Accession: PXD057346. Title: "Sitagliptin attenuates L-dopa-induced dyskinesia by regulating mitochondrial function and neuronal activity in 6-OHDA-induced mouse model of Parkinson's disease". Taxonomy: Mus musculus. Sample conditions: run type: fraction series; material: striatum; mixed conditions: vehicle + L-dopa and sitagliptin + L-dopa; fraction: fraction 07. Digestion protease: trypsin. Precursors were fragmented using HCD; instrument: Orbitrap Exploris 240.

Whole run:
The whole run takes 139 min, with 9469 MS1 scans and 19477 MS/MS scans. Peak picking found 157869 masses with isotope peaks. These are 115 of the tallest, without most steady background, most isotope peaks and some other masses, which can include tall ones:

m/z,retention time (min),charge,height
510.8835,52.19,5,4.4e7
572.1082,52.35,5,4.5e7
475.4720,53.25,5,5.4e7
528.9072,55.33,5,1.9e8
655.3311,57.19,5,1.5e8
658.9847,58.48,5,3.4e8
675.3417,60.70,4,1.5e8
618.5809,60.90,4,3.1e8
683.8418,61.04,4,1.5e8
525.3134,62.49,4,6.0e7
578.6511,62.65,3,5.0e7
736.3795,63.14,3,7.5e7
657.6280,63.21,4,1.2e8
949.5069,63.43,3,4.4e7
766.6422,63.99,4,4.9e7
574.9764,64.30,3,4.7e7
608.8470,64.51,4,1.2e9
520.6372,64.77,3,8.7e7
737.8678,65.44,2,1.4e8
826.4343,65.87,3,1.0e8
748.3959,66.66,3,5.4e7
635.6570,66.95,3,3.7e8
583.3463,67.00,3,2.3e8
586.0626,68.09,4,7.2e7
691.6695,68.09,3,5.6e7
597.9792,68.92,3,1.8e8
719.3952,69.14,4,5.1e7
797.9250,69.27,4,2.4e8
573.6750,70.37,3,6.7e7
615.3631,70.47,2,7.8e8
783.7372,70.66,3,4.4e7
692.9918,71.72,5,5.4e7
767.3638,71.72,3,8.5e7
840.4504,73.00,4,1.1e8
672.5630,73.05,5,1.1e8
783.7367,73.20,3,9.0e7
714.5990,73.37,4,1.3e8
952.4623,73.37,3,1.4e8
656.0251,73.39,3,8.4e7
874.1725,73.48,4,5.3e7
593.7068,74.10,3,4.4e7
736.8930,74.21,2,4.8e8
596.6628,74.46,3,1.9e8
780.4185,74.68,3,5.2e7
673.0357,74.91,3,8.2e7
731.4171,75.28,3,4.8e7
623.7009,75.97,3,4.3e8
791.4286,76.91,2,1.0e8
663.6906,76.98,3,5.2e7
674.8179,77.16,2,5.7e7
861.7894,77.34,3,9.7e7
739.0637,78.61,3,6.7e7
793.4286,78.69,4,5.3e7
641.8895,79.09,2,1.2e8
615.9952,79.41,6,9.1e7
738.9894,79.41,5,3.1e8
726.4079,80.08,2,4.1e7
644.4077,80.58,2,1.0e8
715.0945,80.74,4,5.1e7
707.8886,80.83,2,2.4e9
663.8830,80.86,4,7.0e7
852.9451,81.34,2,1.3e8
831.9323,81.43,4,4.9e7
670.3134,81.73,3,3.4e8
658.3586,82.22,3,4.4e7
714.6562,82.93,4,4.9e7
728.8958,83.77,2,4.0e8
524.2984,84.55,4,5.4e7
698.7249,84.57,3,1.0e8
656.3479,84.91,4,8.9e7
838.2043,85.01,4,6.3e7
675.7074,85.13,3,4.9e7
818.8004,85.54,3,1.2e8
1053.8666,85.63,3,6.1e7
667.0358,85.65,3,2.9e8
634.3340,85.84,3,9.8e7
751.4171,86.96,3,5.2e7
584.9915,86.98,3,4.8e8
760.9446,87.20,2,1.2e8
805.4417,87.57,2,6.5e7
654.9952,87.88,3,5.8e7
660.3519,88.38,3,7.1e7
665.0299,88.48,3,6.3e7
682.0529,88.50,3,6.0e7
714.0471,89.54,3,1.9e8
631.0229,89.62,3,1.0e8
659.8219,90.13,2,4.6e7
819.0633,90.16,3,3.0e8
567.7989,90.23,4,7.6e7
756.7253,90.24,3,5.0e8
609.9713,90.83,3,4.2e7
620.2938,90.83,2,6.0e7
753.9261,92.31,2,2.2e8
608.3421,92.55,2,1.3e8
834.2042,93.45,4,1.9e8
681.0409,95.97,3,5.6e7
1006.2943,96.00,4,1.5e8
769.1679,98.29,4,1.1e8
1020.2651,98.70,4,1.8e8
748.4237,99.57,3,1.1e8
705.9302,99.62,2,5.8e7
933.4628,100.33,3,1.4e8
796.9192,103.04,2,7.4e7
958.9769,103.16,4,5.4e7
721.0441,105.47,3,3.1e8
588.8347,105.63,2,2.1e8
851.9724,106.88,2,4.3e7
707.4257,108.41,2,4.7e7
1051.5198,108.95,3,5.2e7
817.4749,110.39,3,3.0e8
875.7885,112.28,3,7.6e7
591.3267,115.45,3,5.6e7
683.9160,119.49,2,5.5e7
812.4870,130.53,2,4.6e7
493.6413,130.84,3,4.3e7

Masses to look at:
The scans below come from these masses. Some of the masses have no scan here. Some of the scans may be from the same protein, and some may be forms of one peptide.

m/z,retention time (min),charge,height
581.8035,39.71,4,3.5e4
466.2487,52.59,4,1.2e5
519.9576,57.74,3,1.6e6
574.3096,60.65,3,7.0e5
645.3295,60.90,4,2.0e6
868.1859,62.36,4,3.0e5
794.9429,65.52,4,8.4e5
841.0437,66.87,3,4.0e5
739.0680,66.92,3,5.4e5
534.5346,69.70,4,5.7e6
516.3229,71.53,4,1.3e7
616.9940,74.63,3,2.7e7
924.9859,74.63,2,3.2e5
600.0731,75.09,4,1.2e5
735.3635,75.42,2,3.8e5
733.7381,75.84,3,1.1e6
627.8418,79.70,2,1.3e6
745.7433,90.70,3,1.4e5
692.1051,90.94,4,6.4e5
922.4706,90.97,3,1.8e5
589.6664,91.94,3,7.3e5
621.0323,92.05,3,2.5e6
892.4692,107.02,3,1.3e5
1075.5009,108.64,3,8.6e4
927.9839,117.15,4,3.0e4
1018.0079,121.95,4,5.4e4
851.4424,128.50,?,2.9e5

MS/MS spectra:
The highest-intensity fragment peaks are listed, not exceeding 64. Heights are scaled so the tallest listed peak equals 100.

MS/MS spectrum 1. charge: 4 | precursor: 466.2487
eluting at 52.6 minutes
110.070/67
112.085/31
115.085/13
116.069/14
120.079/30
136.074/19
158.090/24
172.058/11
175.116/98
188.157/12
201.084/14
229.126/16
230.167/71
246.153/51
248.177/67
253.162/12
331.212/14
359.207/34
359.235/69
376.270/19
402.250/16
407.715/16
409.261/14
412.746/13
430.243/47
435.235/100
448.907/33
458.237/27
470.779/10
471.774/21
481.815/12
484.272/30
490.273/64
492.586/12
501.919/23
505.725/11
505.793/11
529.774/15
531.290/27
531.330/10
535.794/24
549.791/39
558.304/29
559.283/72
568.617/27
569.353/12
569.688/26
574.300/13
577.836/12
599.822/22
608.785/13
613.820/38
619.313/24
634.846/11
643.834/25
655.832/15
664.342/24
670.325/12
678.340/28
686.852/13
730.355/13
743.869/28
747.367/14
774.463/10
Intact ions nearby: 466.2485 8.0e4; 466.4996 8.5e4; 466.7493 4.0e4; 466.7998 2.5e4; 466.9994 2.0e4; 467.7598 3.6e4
Peak annotations: 112.085 (R-NH3 immonium); 158.090 (y1-NH3); 175.116 (y1); 201.084 (int. AE); 229.126 (y2-NH3); 230.167 (intact tag); 246.153 (y2); 331.212 (a1); 359.207 (b1); 359.235 (y3); 402.250 (a2); 430.243 (b2); 435.235 (y10+++); 458.237 (b9+++); 484.272 (b6-NH3++); 490.273 (y4); 501.919 (b10+++); 531.290 (a3); 549.791 (b7-NH3++); 558.304 (b7++); 559.283 (b3); 613.820 (b8-NH3++); 619.313 (y5); 643.834 (y10-NH3++); 678.340 (b9-NH3++); 686.852 (b9++); 747.367 (y6)
Suggested sequence: [TMT6plex]-EAELRRMQEMIAR, 99%
From: Septin-2 (Septin2, P42208)

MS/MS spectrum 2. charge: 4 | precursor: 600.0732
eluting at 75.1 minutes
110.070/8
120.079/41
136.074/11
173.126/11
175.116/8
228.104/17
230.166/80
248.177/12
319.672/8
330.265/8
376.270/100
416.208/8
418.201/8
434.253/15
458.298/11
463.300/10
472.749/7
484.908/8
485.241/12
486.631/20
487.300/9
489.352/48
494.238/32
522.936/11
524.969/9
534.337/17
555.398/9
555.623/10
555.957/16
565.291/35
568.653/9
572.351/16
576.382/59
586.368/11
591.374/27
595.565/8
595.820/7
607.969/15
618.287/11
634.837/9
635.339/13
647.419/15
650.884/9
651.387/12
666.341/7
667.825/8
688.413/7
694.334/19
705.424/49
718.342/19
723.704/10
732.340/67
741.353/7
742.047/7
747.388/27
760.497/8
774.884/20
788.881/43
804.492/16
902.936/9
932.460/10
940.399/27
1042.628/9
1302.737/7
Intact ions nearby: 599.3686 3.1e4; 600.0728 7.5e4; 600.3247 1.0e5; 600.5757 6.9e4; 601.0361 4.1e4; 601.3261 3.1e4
Peak annotations: 120.079 (F immonium); 230.166 (intact tag); 376.270 (y1); 418.201 (b8+++); 434.253 (b2); 486.631 (y10+++); 489.352 (y2); 494.238 (b10+++); 524.969 (y11+++); 565.291 (b3); 568.653 (y12+++); 576.382 (y3); 595.565 (precursor-H2O++++); 595.820 (precursor-NH3++++); 607.969 (b13+++); 618.287 (b8-NH3++); 651.387 (y9++); 666.341 (a4); 667.825 (b9-NH3++); 694.334 (b4); 705.424 (y4); 732.340 (b10-NH3++); 788.881 (b11-NH3++); 804.492 (y5); 902.936 (b13-NH3++); 940.399 (b6)
Suggested sequence: [TMT6plex]-GFMEMDRRVELVESLK[TMT6plex], 99%
From: Lipid droplet-regulating VLDL assembly factor AUP1 (Aup1, P70295)

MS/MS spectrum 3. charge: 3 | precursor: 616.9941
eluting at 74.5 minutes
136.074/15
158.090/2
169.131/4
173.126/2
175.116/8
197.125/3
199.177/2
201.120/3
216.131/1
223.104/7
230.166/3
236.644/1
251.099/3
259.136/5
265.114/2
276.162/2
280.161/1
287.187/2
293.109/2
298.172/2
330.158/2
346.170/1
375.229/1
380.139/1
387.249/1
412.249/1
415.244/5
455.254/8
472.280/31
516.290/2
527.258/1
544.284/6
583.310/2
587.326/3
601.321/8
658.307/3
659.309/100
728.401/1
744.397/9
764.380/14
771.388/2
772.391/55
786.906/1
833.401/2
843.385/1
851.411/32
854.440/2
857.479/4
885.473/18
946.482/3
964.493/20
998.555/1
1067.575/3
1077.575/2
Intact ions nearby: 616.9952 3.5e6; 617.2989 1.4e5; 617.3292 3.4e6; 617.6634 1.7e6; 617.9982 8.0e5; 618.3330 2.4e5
Peak annotations: 136.074 (Y immonium); 158.090 (y1-NH3); 169.131 (int. PV-CO); 173.126 (int. LS-CO); 175.116 (y1); 197.125 (int. PV); 201.120 (int. LS); 223.104 (int. SY-CO); 230.166 (intact tag); 236.644 (y4++); 251.099 (int. SY); 259.136 (y2-NH3); 265.114 (int. YE-CO); 276.162 (y2); 280.161 (int. PVT-H2O); 287.187 (b1); 293.109 (int. YE); 298.172 (int. PVT); 375.229 (y3); 380.139 (int. SYE); 387.249 (a2); 415.244 (b2); 455.254 (y4-NH3); 472.280 (y4); 516.290 (a3); 527.258 (b3-NH3); 544.284 (b3); 583.310 (y5-H2O); 587.326 (y10-NH3++); 601.321 (y5); 659.309 (b4); 744.397 (a5); 764.380 (y6); 772.391 (b5); 833.401 (y7-H2O); 851.411 (y7); 857.479 (a6); 885.473 (b6); 946.482 (y8-H2O); 964.493 (y8); 998.555 (b7); 1067.575 (b8-H2O); 1077.575 (y9)
Suggested sequence: [TMT6plex]-GQEDLILSYEPVTR, 99%
From: Disks large homolog 2 (Dlg2, Q91XM9)

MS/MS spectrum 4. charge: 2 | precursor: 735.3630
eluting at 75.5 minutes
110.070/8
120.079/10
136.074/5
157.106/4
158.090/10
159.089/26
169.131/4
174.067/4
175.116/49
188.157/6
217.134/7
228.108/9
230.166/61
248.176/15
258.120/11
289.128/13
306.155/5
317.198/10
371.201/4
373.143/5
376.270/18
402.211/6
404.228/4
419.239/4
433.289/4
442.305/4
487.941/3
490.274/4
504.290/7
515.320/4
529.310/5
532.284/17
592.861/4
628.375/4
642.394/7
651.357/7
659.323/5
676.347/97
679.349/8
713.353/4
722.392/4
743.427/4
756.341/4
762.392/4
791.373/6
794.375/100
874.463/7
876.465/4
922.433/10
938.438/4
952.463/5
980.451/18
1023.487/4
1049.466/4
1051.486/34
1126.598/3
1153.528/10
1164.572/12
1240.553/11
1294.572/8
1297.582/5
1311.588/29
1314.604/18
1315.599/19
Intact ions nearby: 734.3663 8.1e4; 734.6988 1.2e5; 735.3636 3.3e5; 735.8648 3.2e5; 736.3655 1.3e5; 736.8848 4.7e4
Peak annotations: 120.079 (F immonium); 157.106 (y1-H2O); 158.090 (y1-NH3); 159.089 (W immonium); 175.116 (y1); 230.166 (intact tag); 258.120 (int. WA); 289.128 (y2-NH3); 306.155 (y2); 317.198 (b1); 371.201 (int. WAL); 373.143 (int. DWA); 402.211 (y3-NH3); 404.228 (b2); 419.239 (y3); 490.274 (y4); 504.290 (a3); 532.284 (b3); 651.357 (a4); 659.323 (y5-NH3); 676.347 (y5); 679.349 (b4); 791.373 (y6); 794.375 (b5); 938.438 (y7); 952.463 (a6); 980.451 (b6); 1023.487 (a7); 1049.466 (y8-NH3); 1051.486 (b7); 1153.528 (y9); 1164.572 (b8)
Suggested sequence: [TMT6plex]-SSQFDWALMR, 99%
From: Leucine-rich PPR motif-containing protein, mitochondrial (Lrpprc, Q6PB66)

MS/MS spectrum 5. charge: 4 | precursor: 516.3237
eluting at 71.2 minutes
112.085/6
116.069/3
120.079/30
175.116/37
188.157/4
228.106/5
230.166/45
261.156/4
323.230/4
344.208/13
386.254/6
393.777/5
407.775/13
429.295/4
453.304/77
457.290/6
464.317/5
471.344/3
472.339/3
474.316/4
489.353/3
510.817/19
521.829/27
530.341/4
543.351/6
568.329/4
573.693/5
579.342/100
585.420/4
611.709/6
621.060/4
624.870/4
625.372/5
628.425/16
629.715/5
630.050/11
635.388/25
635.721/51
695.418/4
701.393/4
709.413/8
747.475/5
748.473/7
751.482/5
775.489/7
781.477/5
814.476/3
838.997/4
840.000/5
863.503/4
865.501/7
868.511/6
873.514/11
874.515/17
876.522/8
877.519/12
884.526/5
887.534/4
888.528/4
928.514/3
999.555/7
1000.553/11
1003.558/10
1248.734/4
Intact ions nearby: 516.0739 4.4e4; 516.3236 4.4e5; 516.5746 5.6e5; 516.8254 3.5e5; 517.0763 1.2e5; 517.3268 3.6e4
Peak annotations: 112.085 (R-NH3 immonium); 120.079 (F immonium); 175.116 (y1); 230.166 (intact tag); 261.156 (int. LF); 323.230 (y3++); 344.208 (b1); 407.775 (b3++); 429.295 (a2); 453.304 (y5++); 457.290 (b2); 464.317 (b4++); 471.344 (int. LK[TMT6plex]); 510.817 (y6++); 521.829 (b5++); 568.329 (y7++); 573.693 (y10+++); 579.342 (b6++); 624.870 (y8++); 625.372 (y8++ iso1); 628.425 (y3-NH3); 701.393 (int. K[TMT6plex]LDD); 709.413 (b8++); 775.489 (y4-NH3); 1248.734 (y8)
Suggested sequence: [TMT6plex]-NLK[TMT6plex]LDDLFLK[TMT6plex]R, 99%
From: Leucine-rich PPR motif-containing protein, mitochondrial (Lrpprc, Q6PB66)

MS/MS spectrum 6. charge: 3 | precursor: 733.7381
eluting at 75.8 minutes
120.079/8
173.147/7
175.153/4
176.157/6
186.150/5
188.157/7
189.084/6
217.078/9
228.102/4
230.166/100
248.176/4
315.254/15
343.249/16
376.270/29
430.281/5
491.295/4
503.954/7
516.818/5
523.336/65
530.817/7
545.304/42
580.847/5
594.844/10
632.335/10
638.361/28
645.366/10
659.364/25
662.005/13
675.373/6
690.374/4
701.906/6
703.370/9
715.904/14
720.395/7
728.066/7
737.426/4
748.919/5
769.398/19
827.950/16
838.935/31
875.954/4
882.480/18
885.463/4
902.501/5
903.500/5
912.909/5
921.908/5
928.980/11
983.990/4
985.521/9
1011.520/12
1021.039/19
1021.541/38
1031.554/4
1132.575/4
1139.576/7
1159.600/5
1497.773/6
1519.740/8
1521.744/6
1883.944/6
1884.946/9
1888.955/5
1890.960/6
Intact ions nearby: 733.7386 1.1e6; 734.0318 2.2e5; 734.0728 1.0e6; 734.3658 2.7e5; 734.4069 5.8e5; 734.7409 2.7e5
Peak annotations: 120.079 (F immonium); 230.166 (intact tag); 315.254 (a1); 343.249 (b1); 376.270 (y1); 430.281 (b2); 523.336 (y2); 530.817 (b6++); 545.304 (b3); 594.844 (b7++); 632.335 (b4); 638.361 (y3); 659.364 (b8++); 675.373 (a5); 703.370 (b5); 715.904 (b9++); 728.066 (precursor-NH3+++); 748.919 (y8++); 769.398 (y4); 827.950 (y10++); 838.935 (b11++); 882.480 (y5); 885.463 (y11++); 928.980 (y12++); 1011.520 (y6); 1139.576 (y7)
Suggested sequence: [TMT6plex]-LSDSAK[TMT6plex]QELMDFK[TMT6plex], 99%
From: Sorting nexin-32 (Snx32, Q80ZJ7)

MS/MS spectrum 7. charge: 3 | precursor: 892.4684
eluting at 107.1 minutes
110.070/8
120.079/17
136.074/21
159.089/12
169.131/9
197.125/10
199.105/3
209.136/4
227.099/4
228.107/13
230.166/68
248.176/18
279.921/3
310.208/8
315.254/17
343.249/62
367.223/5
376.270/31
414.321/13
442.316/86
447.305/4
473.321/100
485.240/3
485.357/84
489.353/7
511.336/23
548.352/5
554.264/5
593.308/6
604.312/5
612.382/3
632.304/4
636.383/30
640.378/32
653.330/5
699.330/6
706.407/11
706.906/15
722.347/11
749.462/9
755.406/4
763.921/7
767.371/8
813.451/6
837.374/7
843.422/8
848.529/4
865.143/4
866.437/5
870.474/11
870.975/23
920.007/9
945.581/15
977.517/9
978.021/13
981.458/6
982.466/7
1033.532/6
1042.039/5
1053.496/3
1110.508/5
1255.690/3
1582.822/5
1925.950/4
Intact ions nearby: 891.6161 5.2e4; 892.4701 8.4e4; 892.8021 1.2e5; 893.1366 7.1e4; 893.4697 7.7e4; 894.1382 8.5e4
Peak annotations: 120.079 (F immonium); 136.074 (Y immonium); 169.131 (int. PV-CO); 197.125 (int. PV); 230.166 (intact tag); 310.208 (int. PVL); 315.254 (a1); 343.249 (b1); 376.270 (y1); 414.321 (a2); 442.316 (b2); 473.321 (y2); 485.240 (int. NVDR); 593.308 (b3); 636.383 (y3); 706.407 (y9++); 706.906 (y9++ iso1); 722.347 (b4); 749.462 (y4); 755.406 (y10-NH3++); 763.921 (y10++); 813.451 (y11++); 837.374 (b5); 848.529 (y5); 870.474 (y12++); 920.007 (y13++); 945.581 (y6); 977.517 (y14++); 978.021 (y14++ iso1); 1033.532 (y15-NH3++); 1042.039 (y15++)
Suggested sequence: [TMT6plex]-LVC[Trioxidation]EDVNVDRFYPVLYPK[TMT6plex], 90%
From: Rap1 GTPase-activating protein 1 (Rap1gap, A2ALS5)

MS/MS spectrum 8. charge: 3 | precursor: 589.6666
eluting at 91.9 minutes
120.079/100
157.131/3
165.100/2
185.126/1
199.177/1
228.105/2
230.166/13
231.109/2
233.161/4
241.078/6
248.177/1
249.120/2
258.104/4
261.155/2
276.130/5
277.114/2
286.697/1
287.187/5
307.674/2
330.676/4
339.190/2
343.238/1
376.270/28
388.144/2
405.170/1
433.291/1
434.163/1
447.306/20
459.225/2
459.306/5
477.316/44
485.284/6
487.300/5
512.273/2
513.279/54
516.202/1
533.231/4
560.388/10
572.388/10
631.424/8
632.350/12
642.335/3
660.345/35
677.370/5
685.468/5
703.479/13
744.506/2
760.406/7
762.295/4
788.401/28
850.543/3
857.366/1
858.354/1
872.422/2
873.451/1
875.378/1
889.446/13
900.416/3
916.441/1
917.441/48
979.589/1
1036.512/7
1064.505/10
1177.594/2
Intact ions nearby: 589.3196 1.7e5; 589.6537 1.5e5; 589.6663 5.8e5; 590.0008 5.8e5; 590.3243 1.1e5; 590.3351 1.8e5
Peak annotations: 120.079 (F immonium); 230.166 (intact tag); 233.161 (int. FL-CO); 249.120 (int. EF-CO); 258.104 (int. QE); 261.155 (int. FL); 276.130 (int. FQ); 277.114 (int. EF); 286.697 (y3-H2O++); 287.187 (b1); 343.238 (y4-H2O++); 376.270 (y1); 405.170 (int. EFQ); 459.306 (y2-H2O); 477.316 (y2); 485.284 (a3); 513.279 (b3); 572.388 (y3-H2O); 632.350 (a4); 642.335 (b4-H2O); 660.345 (b4); 685.468 (y4-H2O); 703.479 (y4); 760.406 (a5); 788.401 (b5); 850.543 (y5); 889.446 (a6); 900.416 (b6-NH3); 917.441 (b6); 979.589 (y6); 1036.512 (a7); 1064.505 (b7); 1177.594 (b8)
Suggested sequence: [TMT6plex]-GPEFQEFLLTK[TMT6plex], 99%
From: Rap1 GTPase-activating protein 1 (Rap1gap, A2ALS5)

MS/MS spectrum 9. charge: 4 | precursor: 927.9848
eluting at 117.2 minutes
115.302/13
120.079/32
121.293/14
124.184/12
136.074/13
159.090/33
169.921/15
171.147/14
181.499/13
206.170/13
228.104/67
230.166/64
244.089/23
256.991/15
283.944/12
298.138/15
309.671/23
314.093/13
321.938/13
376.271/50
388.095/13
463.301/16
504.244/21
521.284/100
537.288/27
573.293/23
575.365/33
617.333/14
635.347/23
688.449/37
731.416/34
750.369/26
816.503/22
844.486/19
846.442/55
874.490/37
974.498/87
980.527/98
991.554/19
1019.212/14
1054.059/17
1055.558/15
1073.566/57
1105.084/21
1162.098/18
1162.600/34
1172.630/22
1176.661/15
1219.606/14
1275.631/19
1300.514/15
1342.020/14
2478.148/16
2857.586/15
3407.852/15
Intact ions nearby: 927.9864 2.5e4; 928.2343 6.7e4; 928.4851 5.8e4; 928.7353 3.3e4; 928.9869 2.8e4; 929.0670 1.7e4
Peak annotations: 120.079 (F immonium); 136.074 (Y immonium); 230.166 (intact tag); 244.089 (int. DQ); 376.271 (y1); 521.284 (b2); 731.416 (b4); 844.486 (y5); 846.442 (b5); 874.490 (y12++); 974.498 (b6); 980.527 (y14++); 991.554 (y6); 1054.059 (y15++); 1055.558 (b7-H2O); 1073.566 (b7); 1162.098 (y17++); 1162.600 (y17++ iso1); 1172.630 (b8); 1219.606 (y18++)
Suggested sequence: [TMT6plex]-YQPLDQVVVDDTFPDC[Carbamidomethyl]TLLLRFPELEK[TMT6plex], 99%
From: Ribonuclease H2 subunit B (Rnaseh2b, Q80ZV0)

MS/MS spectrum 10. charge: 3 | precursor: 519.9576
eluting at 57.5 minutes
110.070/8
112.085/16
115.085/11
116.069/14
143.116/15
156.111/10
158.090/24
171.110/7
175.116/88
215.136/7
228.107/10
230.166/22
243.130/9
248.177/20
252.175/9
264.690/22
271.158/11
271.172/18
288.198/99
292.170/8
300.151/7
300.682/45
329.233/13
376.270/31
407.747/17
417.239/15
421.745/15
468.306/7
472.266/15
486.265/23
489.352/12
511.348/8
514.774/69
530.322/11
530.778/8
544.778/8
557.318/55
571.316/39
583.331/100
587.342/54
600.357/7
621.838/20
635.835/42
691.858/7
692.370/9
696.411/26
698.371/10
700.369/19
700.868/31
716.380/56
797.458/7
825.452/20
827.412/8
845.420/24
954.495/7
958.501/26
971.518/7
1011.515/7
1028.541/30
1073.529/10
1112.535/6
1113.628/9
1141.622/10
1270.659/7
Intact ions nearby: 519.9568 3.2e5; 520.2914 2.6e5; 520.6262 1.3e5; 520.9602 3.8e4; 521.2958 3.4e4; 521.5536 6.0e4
Peak annotations: 112.085 (R-NH3 immonium); 143.116 (int. GL-CO); 158.090 (y1-NH3); 171.110 (int. GL); 175.116 (y1); 215.136 (int. LE-CO); 230.166 (intact tag); 243.130 (int. LE); 271.172 (y2-NH3); 288.198 (y2); 292.170 (b3-NH3++); 300.151 (int. EGL); 300.682 (b3++); 329.233 (b1); 417.239 (y3); 421.745 (b5++); 468.306 (b2-NH3); 486.265 (b6++); 514.774 (b7++); 530.322 (y4); 571.316 (b8++); 583.331 (b3-NH3); 587.342 (y5); 600.357 (b3); 635.835 (b9++); 692.370 (b10++); 696.411 (b4-NH3); 698.371 (y6-H2O); 716.380 (y6); 825.452 (b5-NH3); 827.412 (y7-H2O); 845.420 (y7); 954.495 (b6-NH3); 958.501 (y8); 971.518 (b6); 1011.515 (b7-NH3); 1028.541 (b7); 1073.529 (y9); 1113.628 (a8); 1141.622 (b8); 1270.659 (b9)
Suggested sequence: [TMT6plex]-VRDLEEGLELR, 99%
From: Peroxisomal ATPase PEX6 (Pex6, Q99LC9)

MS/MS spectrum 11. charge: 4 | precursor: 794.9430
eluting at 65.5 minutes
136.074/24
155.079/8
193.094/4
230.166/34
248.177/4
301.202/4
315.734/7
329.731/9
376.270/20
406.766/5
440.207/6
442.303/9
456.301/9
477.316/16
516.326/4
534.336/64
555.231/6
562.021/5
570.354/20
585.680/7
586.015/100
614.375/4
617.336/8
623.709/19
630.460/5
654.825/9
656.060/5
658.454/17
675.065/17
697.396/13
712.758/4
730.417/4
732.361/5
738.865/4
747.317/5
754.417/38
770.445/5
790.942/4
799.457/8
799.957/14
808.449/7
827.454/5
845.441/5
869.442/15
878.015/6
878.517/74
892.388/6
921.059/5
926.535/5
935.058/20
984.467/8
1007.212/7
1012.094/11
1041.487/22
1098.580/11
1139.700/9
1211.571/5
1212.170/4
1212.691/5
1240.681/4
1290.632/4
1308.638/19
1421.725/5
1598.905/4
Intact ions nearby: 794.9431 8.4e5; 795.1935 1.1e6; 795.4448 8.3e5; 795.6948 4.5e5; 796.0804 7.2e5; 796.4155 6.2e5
Peak annotations: 136.074 (Y immonium); 155.079 (int. PG); 230.166 (intact tag); 301.202 (b1); 329.731 (b2++); 376.270 (y1); 406.766 (b4++); 440.207 (int. PGLGD); 456.301 (b5++); 477.316 (y2); 516.326 (y3-H2O); 534.336 (y3); 555.231 (int. PGLGDD); 570.354 (b7++); 586.015 (b11+++); 617.336 (int. DSK[TMT6plex]G); 623.709 (b12+++); 630.460 (a2); 654.825 (y11++); 656.060 (b13+++); 658.454 (b2); 675.065 (b14+++); 697.396 (y4); 712.758 (b15+++); 754.417 (y5); 808.449 (b18+++); 827.454 (b19+++); 869.442 (y6); 878.517 (b11++); 935.058 (b12++); 984.467 (y7); 1012.094 (b14++); 1041.487 (y8); 1139.700 (b7); 1212.170 (b18++); 1240.681 (b19++); 1290.632 (y11-H2O); 1308.638 (y11); 1421.725 (y12)
Suggested sequence: [TMT6plex]-AK[TMT6plex]PGVIDSK[TMT6plex]GDIPGLGDDGYGTK[TMT6plex], 99%
From: Disks large homolog 2 (Dlg2, Q91XM9)

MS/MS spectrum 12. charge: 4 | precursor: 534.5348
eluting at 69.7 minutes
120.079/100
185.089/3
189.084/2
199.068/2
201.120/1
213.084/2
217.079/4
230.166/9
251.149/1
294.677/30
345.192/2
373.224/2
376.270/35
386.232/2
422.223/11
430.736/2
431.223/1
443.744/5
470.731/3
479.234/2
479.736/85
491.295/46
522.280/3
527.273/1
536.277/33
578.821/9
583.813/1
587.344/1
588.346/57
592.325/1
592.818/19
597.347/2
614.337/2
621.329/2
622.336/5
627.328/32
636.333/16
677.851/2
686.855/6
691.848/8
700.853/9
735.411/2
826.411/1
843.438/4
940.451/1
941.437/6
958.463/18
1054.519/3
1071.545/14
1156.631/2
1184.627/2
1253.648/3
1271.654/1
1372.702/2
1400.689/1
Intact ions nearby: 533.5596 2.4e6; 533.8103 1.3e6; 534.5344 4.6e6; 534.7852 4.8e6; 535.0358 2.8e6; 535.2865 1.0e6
Peak annotations: 120.079 (F immonium); 185.089 (int. PD-CO); 189.084 (int. SE-CO); 199.068 (int. SE-H2O); 201.120 (int. IS); 213.084 (int. PD); 217.079 (int. SE); 230.166 (intact tag); 251.149 (b2++); 294.677 (y3++); 345.192 (b1); 376.270 (y1); 422.223 (b5++); 470.731 (b6-H2O++); 479.736 (b6++); 491.295 (y2); 527.273 (b7-H2O++); 536.277 (b7++); 583.813 (b8-H2O++); 588.346 (y3); 592.818 (b8++); 597.347 (b3-NH3); 627.328 (b9-H2O++); 636.333 (b9++); 691.848 (b10-H2O++); 700.853 (b10++); 735.411 (y4); 826.411 (b5-NH3); 843.438 (b5); 940.451 (b6-H2O); 941.437 (b6-NH3); 958.463 (b6); 1054.519 (b7-NH3); 1071.545 (b7); 1156.631 (a8); 1184.627 (b8); 1253.648 (b9-H2O); 1271.654 (b9); 1372.702 (a10); 1400.689 (b10)
Suggested sequence: [TMT6plex]-DRINDDLISEFPDK[TMT6plex], 99%
From: Disks large homolog 2 (Dlg2, Q91XM9)

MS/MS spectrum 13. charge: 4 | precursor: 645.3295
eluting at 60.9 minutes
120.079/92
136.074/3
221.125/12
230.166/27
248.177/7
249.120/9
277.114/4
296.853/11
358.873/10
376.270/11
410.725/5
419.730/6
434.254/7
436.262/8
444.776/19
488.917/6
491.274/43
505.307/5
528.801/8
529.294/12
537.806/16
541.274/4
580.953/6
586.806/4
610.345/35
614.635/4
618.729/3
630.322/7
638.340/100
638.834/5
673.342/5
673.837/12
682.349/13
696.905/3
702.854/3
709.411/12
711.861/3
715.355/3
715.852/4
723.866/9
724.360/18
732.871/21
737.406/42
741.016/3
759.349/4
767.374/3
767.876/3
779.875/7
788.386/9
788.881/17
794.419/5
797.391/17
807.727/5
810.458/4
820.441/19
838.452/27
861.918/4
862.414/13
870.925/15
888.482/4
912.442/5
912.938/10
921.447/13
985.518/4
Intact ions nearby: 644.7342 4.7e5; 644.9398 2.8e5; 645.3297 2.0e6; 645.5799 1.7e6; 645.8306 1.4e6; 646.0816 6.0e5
Peak annotations: 120.079 (F immonium); 221.125 (int. TF-CO); 230.166 (intact tag); 249.120 (int. TF); 277.114 (int. FE); 296.853 (y5+++); 358.873 (y7+++); 376.270 (y1); 434.254 (b2); 436.262 (y5-NH3++); 444.776 (y5++); 488.917 (y11+++); 491.274 (b3); 505.307 (y2); 528.801 (y7-H2O++); 529.294 (y7-NH3++); 537.806 (y7++); 580.953 (y13+++); 586.806 (y8-NH3++); 610.345 (a4); 614.635 (y14+++); 630.322 (y9-NH3++); 638.340 (b4); 638.834 (y9++); 673.342 (y10-H2O++); 673.837 (y10-NH3++); 682.349 (y10++); 709.411 (a5); 723.866 (y11-H2O++); 724.360 (y11-NH3++); 732.871 (y11++); 737.406 (b5); 788.386 (y12-H2O++); 788.881 (y12-NH3++); 797.391 (y12++); 810.458 (a6); 820.441 (b6-H2O); 838.452 (b6); 861.918 (y13-H2O++); 862.414 (y13-NH3++); 870.925 (y13++); 912.442 (y14-H2O++); 912.938 (y14-NH3++); 921.447 (y14++); 985.518 (b7)
Suggested sequence: [TMT6plex]-GFGFVTFETSSDADRAREK[TMT6plex], 99%
From: RNA binding protein fox-1 homolog 3 (Rbfox3, Q8BIF2)

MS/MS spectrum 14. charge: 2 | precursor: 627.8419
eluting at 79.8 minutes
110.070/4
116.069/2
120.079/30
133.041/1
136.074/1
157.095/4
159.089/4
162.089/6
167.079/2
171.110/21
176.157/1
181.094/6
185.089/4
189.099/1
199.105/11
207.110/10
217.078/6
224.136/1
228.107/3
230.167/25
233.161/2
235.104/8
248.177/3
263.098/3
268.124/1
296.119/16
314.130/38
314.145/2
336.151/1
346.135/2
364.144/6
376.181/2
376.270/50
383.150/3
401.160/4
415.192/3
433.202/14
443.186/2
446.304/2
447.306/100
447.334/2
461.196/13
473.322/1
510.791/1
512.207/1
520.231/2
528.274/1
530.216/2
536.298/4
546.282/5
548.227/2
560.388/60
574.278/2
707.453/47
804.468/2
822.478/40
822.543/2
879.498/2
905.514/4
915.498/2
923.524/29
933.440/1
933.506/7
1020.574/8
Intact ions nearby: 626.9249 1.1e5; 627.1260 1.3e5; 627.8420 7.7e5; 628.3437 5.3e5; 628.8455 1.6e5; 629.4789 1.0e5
Peak annotations: 120.079 (F immonium); 157.095 (int. SP-CO); 167.079 (int. SP-H2O); 171.110 (int. PT-CO); 181.094 (int. PT-H2O); 185.089 (int. SP); 199.105 (int. PT); 207.110 (a2); 217.078 (int. TD); 230.167 (intact tag); 235.104 (b2); 263.098 (int. DF); 296.119 (int. PTD-H2O); 314.130 (int. PTD); 314.145 (b3-H2O); 346.135 (int. TDF-H2O); 364.144 (int. TDF); 376.181 (int. DFL); 376.270 (y1); 401.160 (int. SPTD); 415.192 (b4-H2O); 433.202 (b4); 447.306 (y2); 461.196 (int. PTDF); 510.791 (y7++); 520.231 (a5); 530.216 (b5-H2O); 548.227 (b5); 560.388 (y3); 574.278 (int. PTDFL); 707.453 (y4); 804.468 (y5-H2O); 822.478 (y5); 905.514 (y6-H2O); 923.524 (y6); 1020.574 (y7)
Suggested sequence: FSPTDFLAK[TMT6plex], 99%
From: Leucine-rich PPR motif-containing protein, mitochondrial (Lrpprc, Q6PB66)

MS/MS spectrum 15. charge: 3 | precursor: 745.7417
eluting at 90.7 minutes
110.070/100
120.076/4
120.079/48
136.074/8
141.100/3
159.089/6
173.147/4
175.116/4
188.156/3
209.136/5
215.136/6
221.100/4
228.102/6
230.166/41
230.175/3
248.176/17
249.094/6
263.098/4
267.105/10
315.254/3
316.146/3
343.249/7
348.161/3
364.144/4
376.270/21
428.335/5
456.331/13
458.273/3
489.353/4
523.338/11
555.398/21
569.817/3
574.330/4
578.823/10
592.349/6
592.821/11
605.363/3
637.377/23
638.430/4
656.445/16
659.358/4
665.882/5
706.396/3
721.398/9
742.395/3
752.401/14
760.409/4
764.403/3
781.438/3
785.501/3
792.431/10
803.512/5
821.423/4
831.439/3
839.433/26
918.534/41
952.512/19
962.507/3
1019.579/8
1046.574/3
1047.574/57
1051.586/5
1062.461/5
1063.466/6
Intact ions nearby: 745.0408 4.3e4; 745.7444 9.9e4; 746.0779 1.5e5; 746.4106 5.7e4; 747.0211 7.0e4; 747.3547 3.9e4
Peak annotations: 110.070 (H immonium); 120.079 (F immonium); 230.166 (intact tag); 249.094 (int. EH-H2O); 263.098 (int. FD); 267.105 (int. EH); 315.254 (a1); 316.146 (int. ISN[Deamidated]); 343.249 (b1); 364.144 (int. TFD); 376.270 (y1); 428.335 (a2); 456.331 (b2); 523.338 (y2); 555.398 (b3); 592.821 (b8++); 637.377 (y3); 638.430 (b4-H2O); 656.445 (b4); 752.401 (y4); 785.501 (b5-H2O); 803.512 (b5); 821.423 (y5-H2O); 839.433 (y5); 918.534 (b6); 952.512 (y6); 1019.579 (a7); 1047.574 (b7); 1051.586 (y7)
Suggested sequence: [TMT6plex]-LIVTFDEHVISN[Deamidated]NFK[TMT6plex], 99%
From: Rap1 GTPase-activating protein 1 (Rap1gap, A2ALS5)

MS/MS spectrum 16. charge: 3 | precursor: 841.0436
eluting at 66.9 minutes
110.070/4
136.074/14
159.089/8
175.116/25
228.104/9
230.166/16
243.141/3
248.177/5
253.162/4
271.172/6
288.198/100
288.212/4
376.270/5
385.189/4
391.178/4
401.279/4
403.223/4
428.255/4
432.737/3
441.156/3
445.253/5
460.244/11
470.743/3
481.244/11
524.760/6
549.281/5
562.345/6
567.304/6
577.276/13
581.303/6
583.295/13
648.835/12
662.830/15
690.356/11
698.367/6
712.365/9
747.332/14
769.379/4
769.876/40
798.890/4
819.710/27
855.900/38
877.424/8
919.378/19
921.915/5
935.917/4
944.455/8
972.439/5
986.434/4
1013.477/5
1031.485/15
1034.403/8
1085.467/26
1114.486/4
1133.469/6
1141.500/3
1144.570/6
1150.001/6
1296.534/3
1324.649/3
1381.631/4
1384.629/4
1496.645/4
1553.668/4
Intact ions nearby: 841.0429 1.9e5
Peak annotations: no ion series assigned
Suggested sequence: no peptide assigned

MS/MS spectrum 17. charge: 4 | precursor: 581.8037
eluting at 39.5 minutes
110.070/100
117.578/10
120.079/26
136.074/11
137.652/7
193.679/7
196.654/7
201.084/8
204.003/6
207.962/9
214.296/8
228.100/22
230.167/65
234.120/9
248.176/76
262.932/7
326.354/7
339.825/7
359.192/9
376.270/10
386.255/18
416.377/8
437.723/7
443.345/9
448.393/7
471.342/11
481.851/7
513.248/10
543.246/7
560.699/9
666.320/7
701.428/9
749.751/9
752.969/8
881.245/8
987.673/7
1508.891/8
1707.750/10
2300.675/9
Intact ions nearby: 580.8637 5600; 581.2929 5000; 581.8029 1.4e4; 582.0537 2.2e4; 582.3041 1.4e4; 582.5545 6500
Peak annotations: no ion series assigned
Suggested sequence: no confident match

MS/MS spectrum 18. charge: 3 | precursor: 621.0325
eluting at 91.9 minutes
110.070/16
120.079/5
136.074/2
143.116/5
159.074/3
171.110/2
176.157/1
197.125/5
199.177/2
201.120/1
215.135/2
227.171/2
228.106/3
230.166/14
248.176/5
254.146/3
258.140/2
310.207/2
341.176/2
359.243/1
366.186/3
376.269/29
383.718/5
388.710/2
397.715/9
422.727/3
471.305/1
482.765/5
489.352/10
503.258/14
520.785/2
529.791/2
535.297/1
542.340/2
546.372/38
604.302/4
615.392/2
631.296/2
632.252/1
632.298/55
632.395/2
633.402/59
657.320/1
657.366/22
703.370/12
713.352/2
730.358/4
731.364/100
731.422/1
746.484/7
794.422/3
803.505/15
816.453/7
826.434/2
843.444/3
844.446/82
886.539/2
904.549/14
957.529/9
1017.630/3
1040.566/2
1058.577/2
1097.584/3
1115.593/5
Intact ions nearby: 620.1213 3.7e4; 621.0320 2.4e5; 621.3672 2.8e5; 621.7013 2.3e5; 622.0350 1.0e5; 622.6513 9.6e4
Peak annotations: 143.116 (int. GI-CO); 159.074 (int. TG); 171.110 (int. GI); 197.125 (int. IT-H2O); 199.177 (int. LI-CO); 201.120 (int. IS); 215.135 (int. IT); 227.171 (int. LI); 230.166 (intact tag); 258.140 (int. GIS); 359.243 (y1-NH3); 376.269 (y1); 489.352 (y2); 503.258 (b3); 546.372 (y3); 604.302 (a4); 615.392 (y4-H2O); 632.298 (b4); 633.402 (y4); 703.370 (a5); 713.352 (b5-H2O); 731.364 (b5); 746.484 (y5); 803.505 (y6); 816.453 (a6); 826.434 (b6-H2O); 844.446 (b6); 886.539 (y7-H2O); 904.549 (y7); 957.529 (b7); 1017.630 (y8); 1040.566 (b8-H2O); 1058.577 (b8); 1097.584 (b9-H2O); 1115.593 (b9)
Suggested sequence: [TMT6plex]-SADEVLITGISGLK[TMT6plex], 99%
From: Sorting nexin-32 (Snx32, Q80ZJ7)

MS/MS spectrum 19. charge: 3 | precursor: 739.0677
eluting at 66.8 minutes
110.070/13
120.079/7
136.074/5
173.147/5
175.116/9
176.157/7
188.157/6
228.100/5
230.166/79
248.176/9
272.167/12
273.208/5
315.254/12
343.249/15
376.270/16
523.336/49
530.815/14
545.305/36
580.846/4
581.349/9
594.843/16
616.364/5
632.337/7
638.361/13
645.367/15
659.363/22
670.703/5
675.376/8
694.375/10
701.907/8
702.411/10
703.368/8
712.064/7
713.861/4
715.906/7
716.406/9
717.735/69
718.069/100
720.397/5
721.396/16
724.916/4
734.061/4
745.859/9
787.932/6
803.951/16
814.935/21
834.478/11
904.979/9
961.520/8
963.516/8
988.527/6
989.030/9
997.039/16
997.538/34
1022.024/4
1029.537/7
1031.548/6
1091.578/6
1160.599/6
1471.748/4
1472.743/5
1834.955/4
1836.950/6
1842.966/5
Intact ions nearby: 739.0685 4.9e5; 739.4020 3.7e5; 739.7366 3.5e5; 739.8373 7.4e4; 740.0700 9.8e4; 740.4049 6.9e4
Against scan 6, the neutral mass is about 15.99 Da heavier. Shared peaks include that scan's b5, b6++, b7++, b8++, b9++, y1, y2 and y3.
Peak annotations: 120.079 (F immonium); 230.166 (intact tag); 315.254 (a1); 343.249 (b1); 376.270 (y1); 523.336 (y2); 530.815 (b6++); 545.305 (b3); 594.843 (b7++); 632.337 (b4); 638.361 (y3); 659.363 (b8++); 675.376 (a5); 703.368 (b5); 715.906 (b9++); 716.406 (b9++ iso1); 717.735 (precursor-CH4SO+++); 718.069 (precursor-CH4SO+++ iso1); 721.396 (y4-CH4SO); 834.478 (y5-CH4SO); 963.516 (y6-CH4SO); 1091.578 (y7-CH4SO)
Suggested sequence: [TMT6plex]-LSDSAK[TMT6plex]QELM[Oxidation]DFK[TMT6plex], 99%
From: Sorting nexin-32 (Snx32, Q80ZJ7)

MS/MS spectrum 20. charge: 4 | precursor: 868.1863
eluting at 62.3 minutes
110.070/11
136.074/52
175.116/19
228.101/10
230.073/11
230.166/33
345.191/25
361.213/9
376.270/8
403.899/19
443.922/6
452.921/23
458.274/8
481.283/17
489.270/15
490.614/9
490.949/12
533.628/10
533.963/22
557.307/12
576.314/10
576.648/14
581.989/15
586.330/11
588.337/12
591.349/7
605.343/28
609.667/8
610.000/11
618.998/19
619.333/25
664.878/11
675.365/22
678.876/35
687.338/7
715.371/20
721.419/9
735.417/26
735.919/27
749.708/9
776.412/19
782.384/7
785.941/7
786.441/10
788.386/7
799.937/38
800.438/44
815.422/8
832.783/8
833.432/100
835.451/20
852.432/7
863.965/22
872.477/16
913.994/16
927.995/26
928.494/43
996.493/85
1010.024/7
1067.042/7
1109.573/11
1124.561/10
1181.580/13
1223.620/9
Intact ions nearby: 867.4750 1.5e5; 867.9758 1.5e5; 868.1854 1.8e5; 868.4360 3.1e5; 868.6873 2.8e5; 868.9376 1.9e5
Peak annotations: 110.070 (H immonium); 136.074 (Y immonium); 175.116 (y1); 230.073 (int. ND); 230.166 (intact tag); 345.191 (b1); 361.213 (y3); 403.899 (b6+++); 452.921 (b7+++); 458.274 (b2); 489.270 (y4); 490.614 (b8+++); 490.949 (b8+++ iso1); 533.628 (b9+++); 557.307 (b10+++); 576.314 (b11+++); 576.648 (b11+++ iso1); 586.330 (b3); 588.337 (y5); 605.343 (b6++); 618.998 (b12+++); 619.333 (b12+++ iso1); 675.365 (y6); 678.876 (b7++); 715.371 (b4); 735.417 (b8++); 735.919 (b8++ iso1); 749.708 (b15+++); 776.412 (y7); 799.937 (b9++); 800.438 (b9++ iso1); 815.422 (y8-H2O); 833.432 (y8); 835.451 (b10++); 852.432 (b5); 863.965 (b11++); 927.995 (b12++); 928.494 (b12++ iso1); 996.493 (y9); 1109.573 (y10); 1223.620 (y11)
Suggested sequence: [TMT6plex]-DIQEHK[TMT6plex]FIEAGQYNDNLYGTSVQSVR, 99%
From: Disks large homolog 2 (Dlg2, Q91XM9)

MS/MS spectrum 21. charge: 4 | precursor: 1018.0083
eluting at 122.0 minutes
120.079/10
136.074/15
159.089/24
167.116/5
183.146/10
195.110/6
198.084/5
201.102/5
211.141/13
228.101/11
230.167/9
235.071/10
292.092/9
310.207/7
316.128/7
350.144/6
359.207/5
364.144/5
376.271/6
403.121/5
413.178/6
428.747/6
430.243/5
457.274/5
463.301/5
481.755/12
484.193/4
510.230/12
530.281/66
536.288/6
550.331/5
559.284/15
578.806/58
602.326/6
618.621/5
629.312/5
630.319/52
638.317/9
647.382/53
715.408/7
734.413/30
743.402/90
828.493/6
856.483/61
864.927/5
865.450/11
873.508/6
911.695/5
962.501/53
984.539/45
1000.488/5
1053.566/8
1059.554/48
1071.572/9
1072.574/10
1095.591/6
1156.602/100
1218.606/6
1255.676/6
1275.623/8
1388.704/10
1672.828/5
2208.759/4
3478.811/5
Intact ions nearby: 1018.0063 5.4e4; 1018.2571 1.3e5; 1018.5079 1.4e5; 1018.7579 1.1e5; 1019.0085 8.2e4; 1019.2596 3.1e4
Peak annotations: 120.079 (F immonium); 136.074 (Y immonium); 159.089 (W immonium); 167.116 (int. PP-CO); 183.146 (int. PI-CO); 195.110 (int. PP); 211.141 (int. PI); 230.167 (intact tag); 235.071 (int. SM[Oxidation]); 292.092 (int. SM[Oxidation]G); 310.207 (int. PIV); 316.128 (int. PMS); 350.144 (int. YW); 359.207 (b1); 364.144 (int. FSE); 376.271 (y1); 413.178 (int. PPMS); 430.243 (b2); 457.274 (int. PIVF); 463.301 (y2); 481.755 (y7++); 510.230 (int. PPPMS); 530.281 (y8++); 550.331 (y3); 559.284 (b3); 578.806 (y9++); 602.326 (a4); 630.319 (b4); 647.382 (y4); 715.408 (a5); 734.413 (y5); 743.402 (b5); 828.493 (a6); 856.483 (b6); 865.450 (y6); 962.501 (y7); 984.539 (b7); 1053.566 (b8-H2O); 1059.554 (y8); 1071.572 (b8); 1072.574 (b8 iso1); 1156.602 (y9); 1218.606 (b9); 1255.676 (y10); 1275.623 (b10); 1388.704 (b11)
Suggested sequence: [TMT6plex]-EAEALLQSM[Oxidation]GLTTDSPIVFSEYWVPPPMSPSSK[TMT6plex], 99%
From: Cytoplasmic dynein 1 intermediate chain 2 (Dync1i2, A2BFF9)

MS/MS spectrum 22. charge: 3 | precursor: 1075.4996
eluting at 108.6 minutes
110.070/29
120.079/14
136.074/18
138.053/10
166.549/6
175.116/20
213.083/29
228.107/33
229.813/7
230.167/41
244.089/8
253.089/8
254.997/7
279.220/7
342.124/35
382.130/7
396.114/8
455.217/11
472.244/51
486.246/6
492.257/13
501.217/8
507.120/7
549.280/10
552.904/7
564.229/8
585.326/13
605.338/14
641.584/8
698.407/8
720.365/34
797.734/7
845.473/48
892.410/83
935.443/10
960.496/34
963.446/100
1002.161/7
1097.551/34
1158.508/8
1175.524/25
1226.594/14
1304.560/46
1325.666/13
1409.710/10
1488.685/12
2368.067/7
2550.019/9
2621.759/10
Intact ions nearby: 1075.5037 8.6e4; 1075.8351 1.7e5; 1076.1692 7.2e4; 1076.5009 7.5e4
Peak annotations: 110.070 (H immonium); 120.079 (F immonium); 136.074 (Y immonium); 175.116 (y1); 213.083 (int. PD); 230.167 (intact tag); 244.089 (int. GDA); 253.089 (int. HD); 342.124 (int. PDE); 382.130 (int. EHD); 455.217 (y4-NH3); 472.244 (y4); 492.257 (b2); 549.280 (y9++); 585.326 (y5); 605.338 (b3); 698.407 (y6); 720.365 (b4); 845.473 (y7); 892.410 (b6); 960.496 (y8); 963.446 (b7); 1097.551 (y9); 1175.524 (b9); 1226.594 (y10); 1304.560 (b10); 1325.666 (y11); 1488.685 (b12)
Suggested sequence: [TMT6plex]-FDLDGDAPDEIATYM[Oxidation]VEHDFILPAER, 99%
From: Serine/threonine-protein kinase WNK2 (Wnk2, Q3UH66)

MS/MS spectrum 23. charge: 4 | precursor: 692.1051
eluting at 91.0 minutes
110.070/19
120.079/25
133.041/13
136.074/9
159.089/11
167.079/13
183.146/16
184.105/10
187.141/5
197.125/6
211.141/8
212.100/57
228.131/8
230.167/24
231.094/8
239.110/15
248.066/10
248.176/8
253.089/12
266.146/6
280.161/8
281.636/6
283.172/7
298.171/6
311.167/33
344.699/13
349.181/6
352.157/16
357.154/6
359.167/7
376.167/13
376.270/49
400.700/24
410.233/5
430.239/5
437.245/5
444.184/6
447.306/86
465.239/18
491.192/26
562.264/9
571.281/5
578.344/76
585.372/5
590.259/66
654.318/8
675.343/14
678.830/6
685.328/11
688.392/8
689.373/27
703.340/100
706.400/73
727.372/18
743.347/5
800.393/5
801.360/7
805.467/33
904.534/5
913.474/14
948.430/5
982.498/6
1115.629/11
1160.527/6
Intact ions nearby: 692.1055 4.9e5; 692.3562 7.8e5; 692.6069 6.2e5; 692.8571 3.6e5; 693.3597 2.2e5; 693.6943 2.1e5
Peak annotations: 110.070 (H immonium); 120.079 (F immonium); 133.041 (C(cam) immonium); 183.146 (int. IP-CO); 184.105 (int. PN-CO); 211.141 (int. IP); 212.100 (int. PN); 228.131 (int. VQ); 230.167 (intact tag); 231.094 (int. TE); 239.110 (b2); 248.066 (int. SC[Carbamidomethyl]); 253.089 (int. HD); 280.161 (int. PIS-H2O); 298.171 (int. PIS); 311.167 (int. PNV); 352.157 (int. HDV); 359.167 (int. FPN); 376.167 (b3); 376.270 (y1); 400.700 (b7++); 410.233 (int. PNVV); 447.306 (y2); 465.239 (int. HDVI); 491.192 (b4); 562.264 (a5); 571.281 (int. PISC[Carbamidomethyl]L); 578.344 (y3); 590.259 (b5); 654.318 (b17+++); 675.343 (a6); 678.830 (b12-H2O++); 685.328 (b6-H2O); 688.392 (y4-H2O); 689.373 (y4-NH3); 703.340 (b6); 706.400 (y4); 743.347 (b13-H2O++); 800.393 (b7); 805.467 (y5); 904.534 (y6); 913.474 (b8); 982.498 (b9-H2O); 1115.629 (y8); 1160.527 (b10)
Suggested sequence: THHDVIPISC[Carbamidomethyl]LTEFPNVVQMAK[TMT6plex], 99%
From: Rap1 GTPase-activating protein 1 (Rap1gap, A2ALS5)

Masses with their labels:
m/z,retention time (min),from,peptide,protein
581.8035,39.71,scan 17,unknown,-
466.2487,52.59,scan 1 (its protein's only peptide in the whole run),[TMT6plex]-EAELRRMQEMIAR,Septin2 (rests on one peptide)
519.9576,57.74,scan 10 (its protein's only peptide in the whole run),[TMT6plex]-VRDLEEGLELR,Pex6 (rests on one peptide)
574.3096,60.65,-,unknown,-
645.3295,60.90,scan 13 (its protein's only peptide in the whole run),[TMT6plex]-GFGFVTFETSSDADRAREK[TMT6plex],Rbfox3 (rests on one peptide)
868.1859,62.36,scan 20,[TMT6plex]-DIQEHK[TMT6plex]FIEAGQYNDNLYGTSVQSVR,Dlg2
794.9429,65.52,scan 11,[TMT6plex]-AK[TMT6plex]PGVIDSK[TMT6plex]GDIPGLGDDGYGTK[TMT6plex],Dlg2
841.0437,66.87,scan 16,unknown,-
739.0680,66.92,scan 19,[TMT6plex]-LSDSAK[TMT6plex]QELM[Oxidation]DFK[TMT6plex],Snx32
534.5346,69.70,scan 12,[TMT6plex]-DRINDDLISEFPDK[TMT6plex],Dlg2
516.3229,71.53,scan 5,[TMT6plex]-NLK[TMT6plex]LDDLFLK[TMT6plex]R,Lrpprc
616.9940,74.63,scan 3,[TMT6plex]-GQEDLILSYEPVTR,Dlg2
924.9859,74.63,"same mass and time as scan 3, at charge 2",[TMT6plex]-GQEDLILSYEPVTR,Dlg2
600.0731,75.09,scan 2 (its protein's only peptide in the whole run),[TMT6plex]-GFMEMDRRVELVESLK[TMT6plex],Aup1 (rests on one peptide)
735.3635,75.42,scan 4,[TMT6plex]-SSQFDWALMR,Lrpprc
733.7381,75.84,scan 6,[TMT6plex]-LSDSAK[TMT6plex]QELMDFK[TMT6plex],Snx32
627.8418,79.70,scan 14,FSPTDFLAK[TMT6plex],Lrpprc
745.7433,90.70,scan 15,[TMT6plex]-LIVTFDEHVISN[Deamidated]NFK[TMT6plex],Rap1gap
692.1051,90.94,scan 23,THHDVIPISC[Carbamidomethyl]LTEFPNVVQMAK[TMT6plex],Rap1gap
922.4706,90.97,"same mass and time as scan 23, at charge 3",THHDVIPISC[Carbamidomethyl]LTEFPNVVQMAK[TMT6plex],Rap1gap
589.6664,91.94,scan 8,[TMT6plex]-GPEFQEFLLTK[TMT6plex],Rap1gap
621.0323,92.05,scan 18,[TMT6plex]-SADEVLITGISGLK[TMT6plex],Snx32
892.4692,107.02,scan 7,[TMT6plex]-LVC[Trioxidation]EDVNVDRFYPVLYPK[TMT6plex],Rap1gap
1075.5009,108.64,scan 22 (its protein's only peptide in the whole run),[TMT6plex]-FDLDGDAPDEIATYM[Oxidation]VEHDFILPAER,Wnk2 (rests on one peptide)
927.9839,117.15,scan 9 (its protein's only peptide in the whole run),[TMT6plex]-YQPLDQVVVDDTFPDC[Carbamidomethyl]TLLLRFPELEK[TMT6plex],Rnaseh2b (rests on one peptide)
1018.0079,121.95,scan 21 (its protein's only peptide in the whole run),[TMT6plex]-EAEALLQSM[Oxidation]GLTTDSPIVFSEYWVPPPMSPSSK[TMT6plex],Dync1i2 (rests on one peptide)
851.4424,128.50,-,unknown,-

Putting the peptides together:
- Scans 3, 11, 12 and 20: 4 peptides of Disks large homolog 2 (Dlg2, Q91XM9). These scans cover residues 617-639, 643-656, 673-686 and 720-745 of its 852 residues.
- Scans 4, 5 and 14: 3 peptides of Leucine-rich PPR motif-containing protein, mitochondrial (Lrpprc, Q6PB66). These scans cover residues 79-88, 178-186 and 1346-1356 of its 1392 residues.
- Scans 6, 18 and 19: 2 peptides of Sorting nexin-32 (Snx32, Q80ZJ7). These scans cover residues 189-202 and 352-364 of its 404 residues.
- Scans 7, 8, 15 and 23: 4 peptides of Rap1 GTPase-activating protein 1 (Rap1gap, A2ALS5). These scans cover residues 137-176, 180-194 and 358-368 of its 663 residues.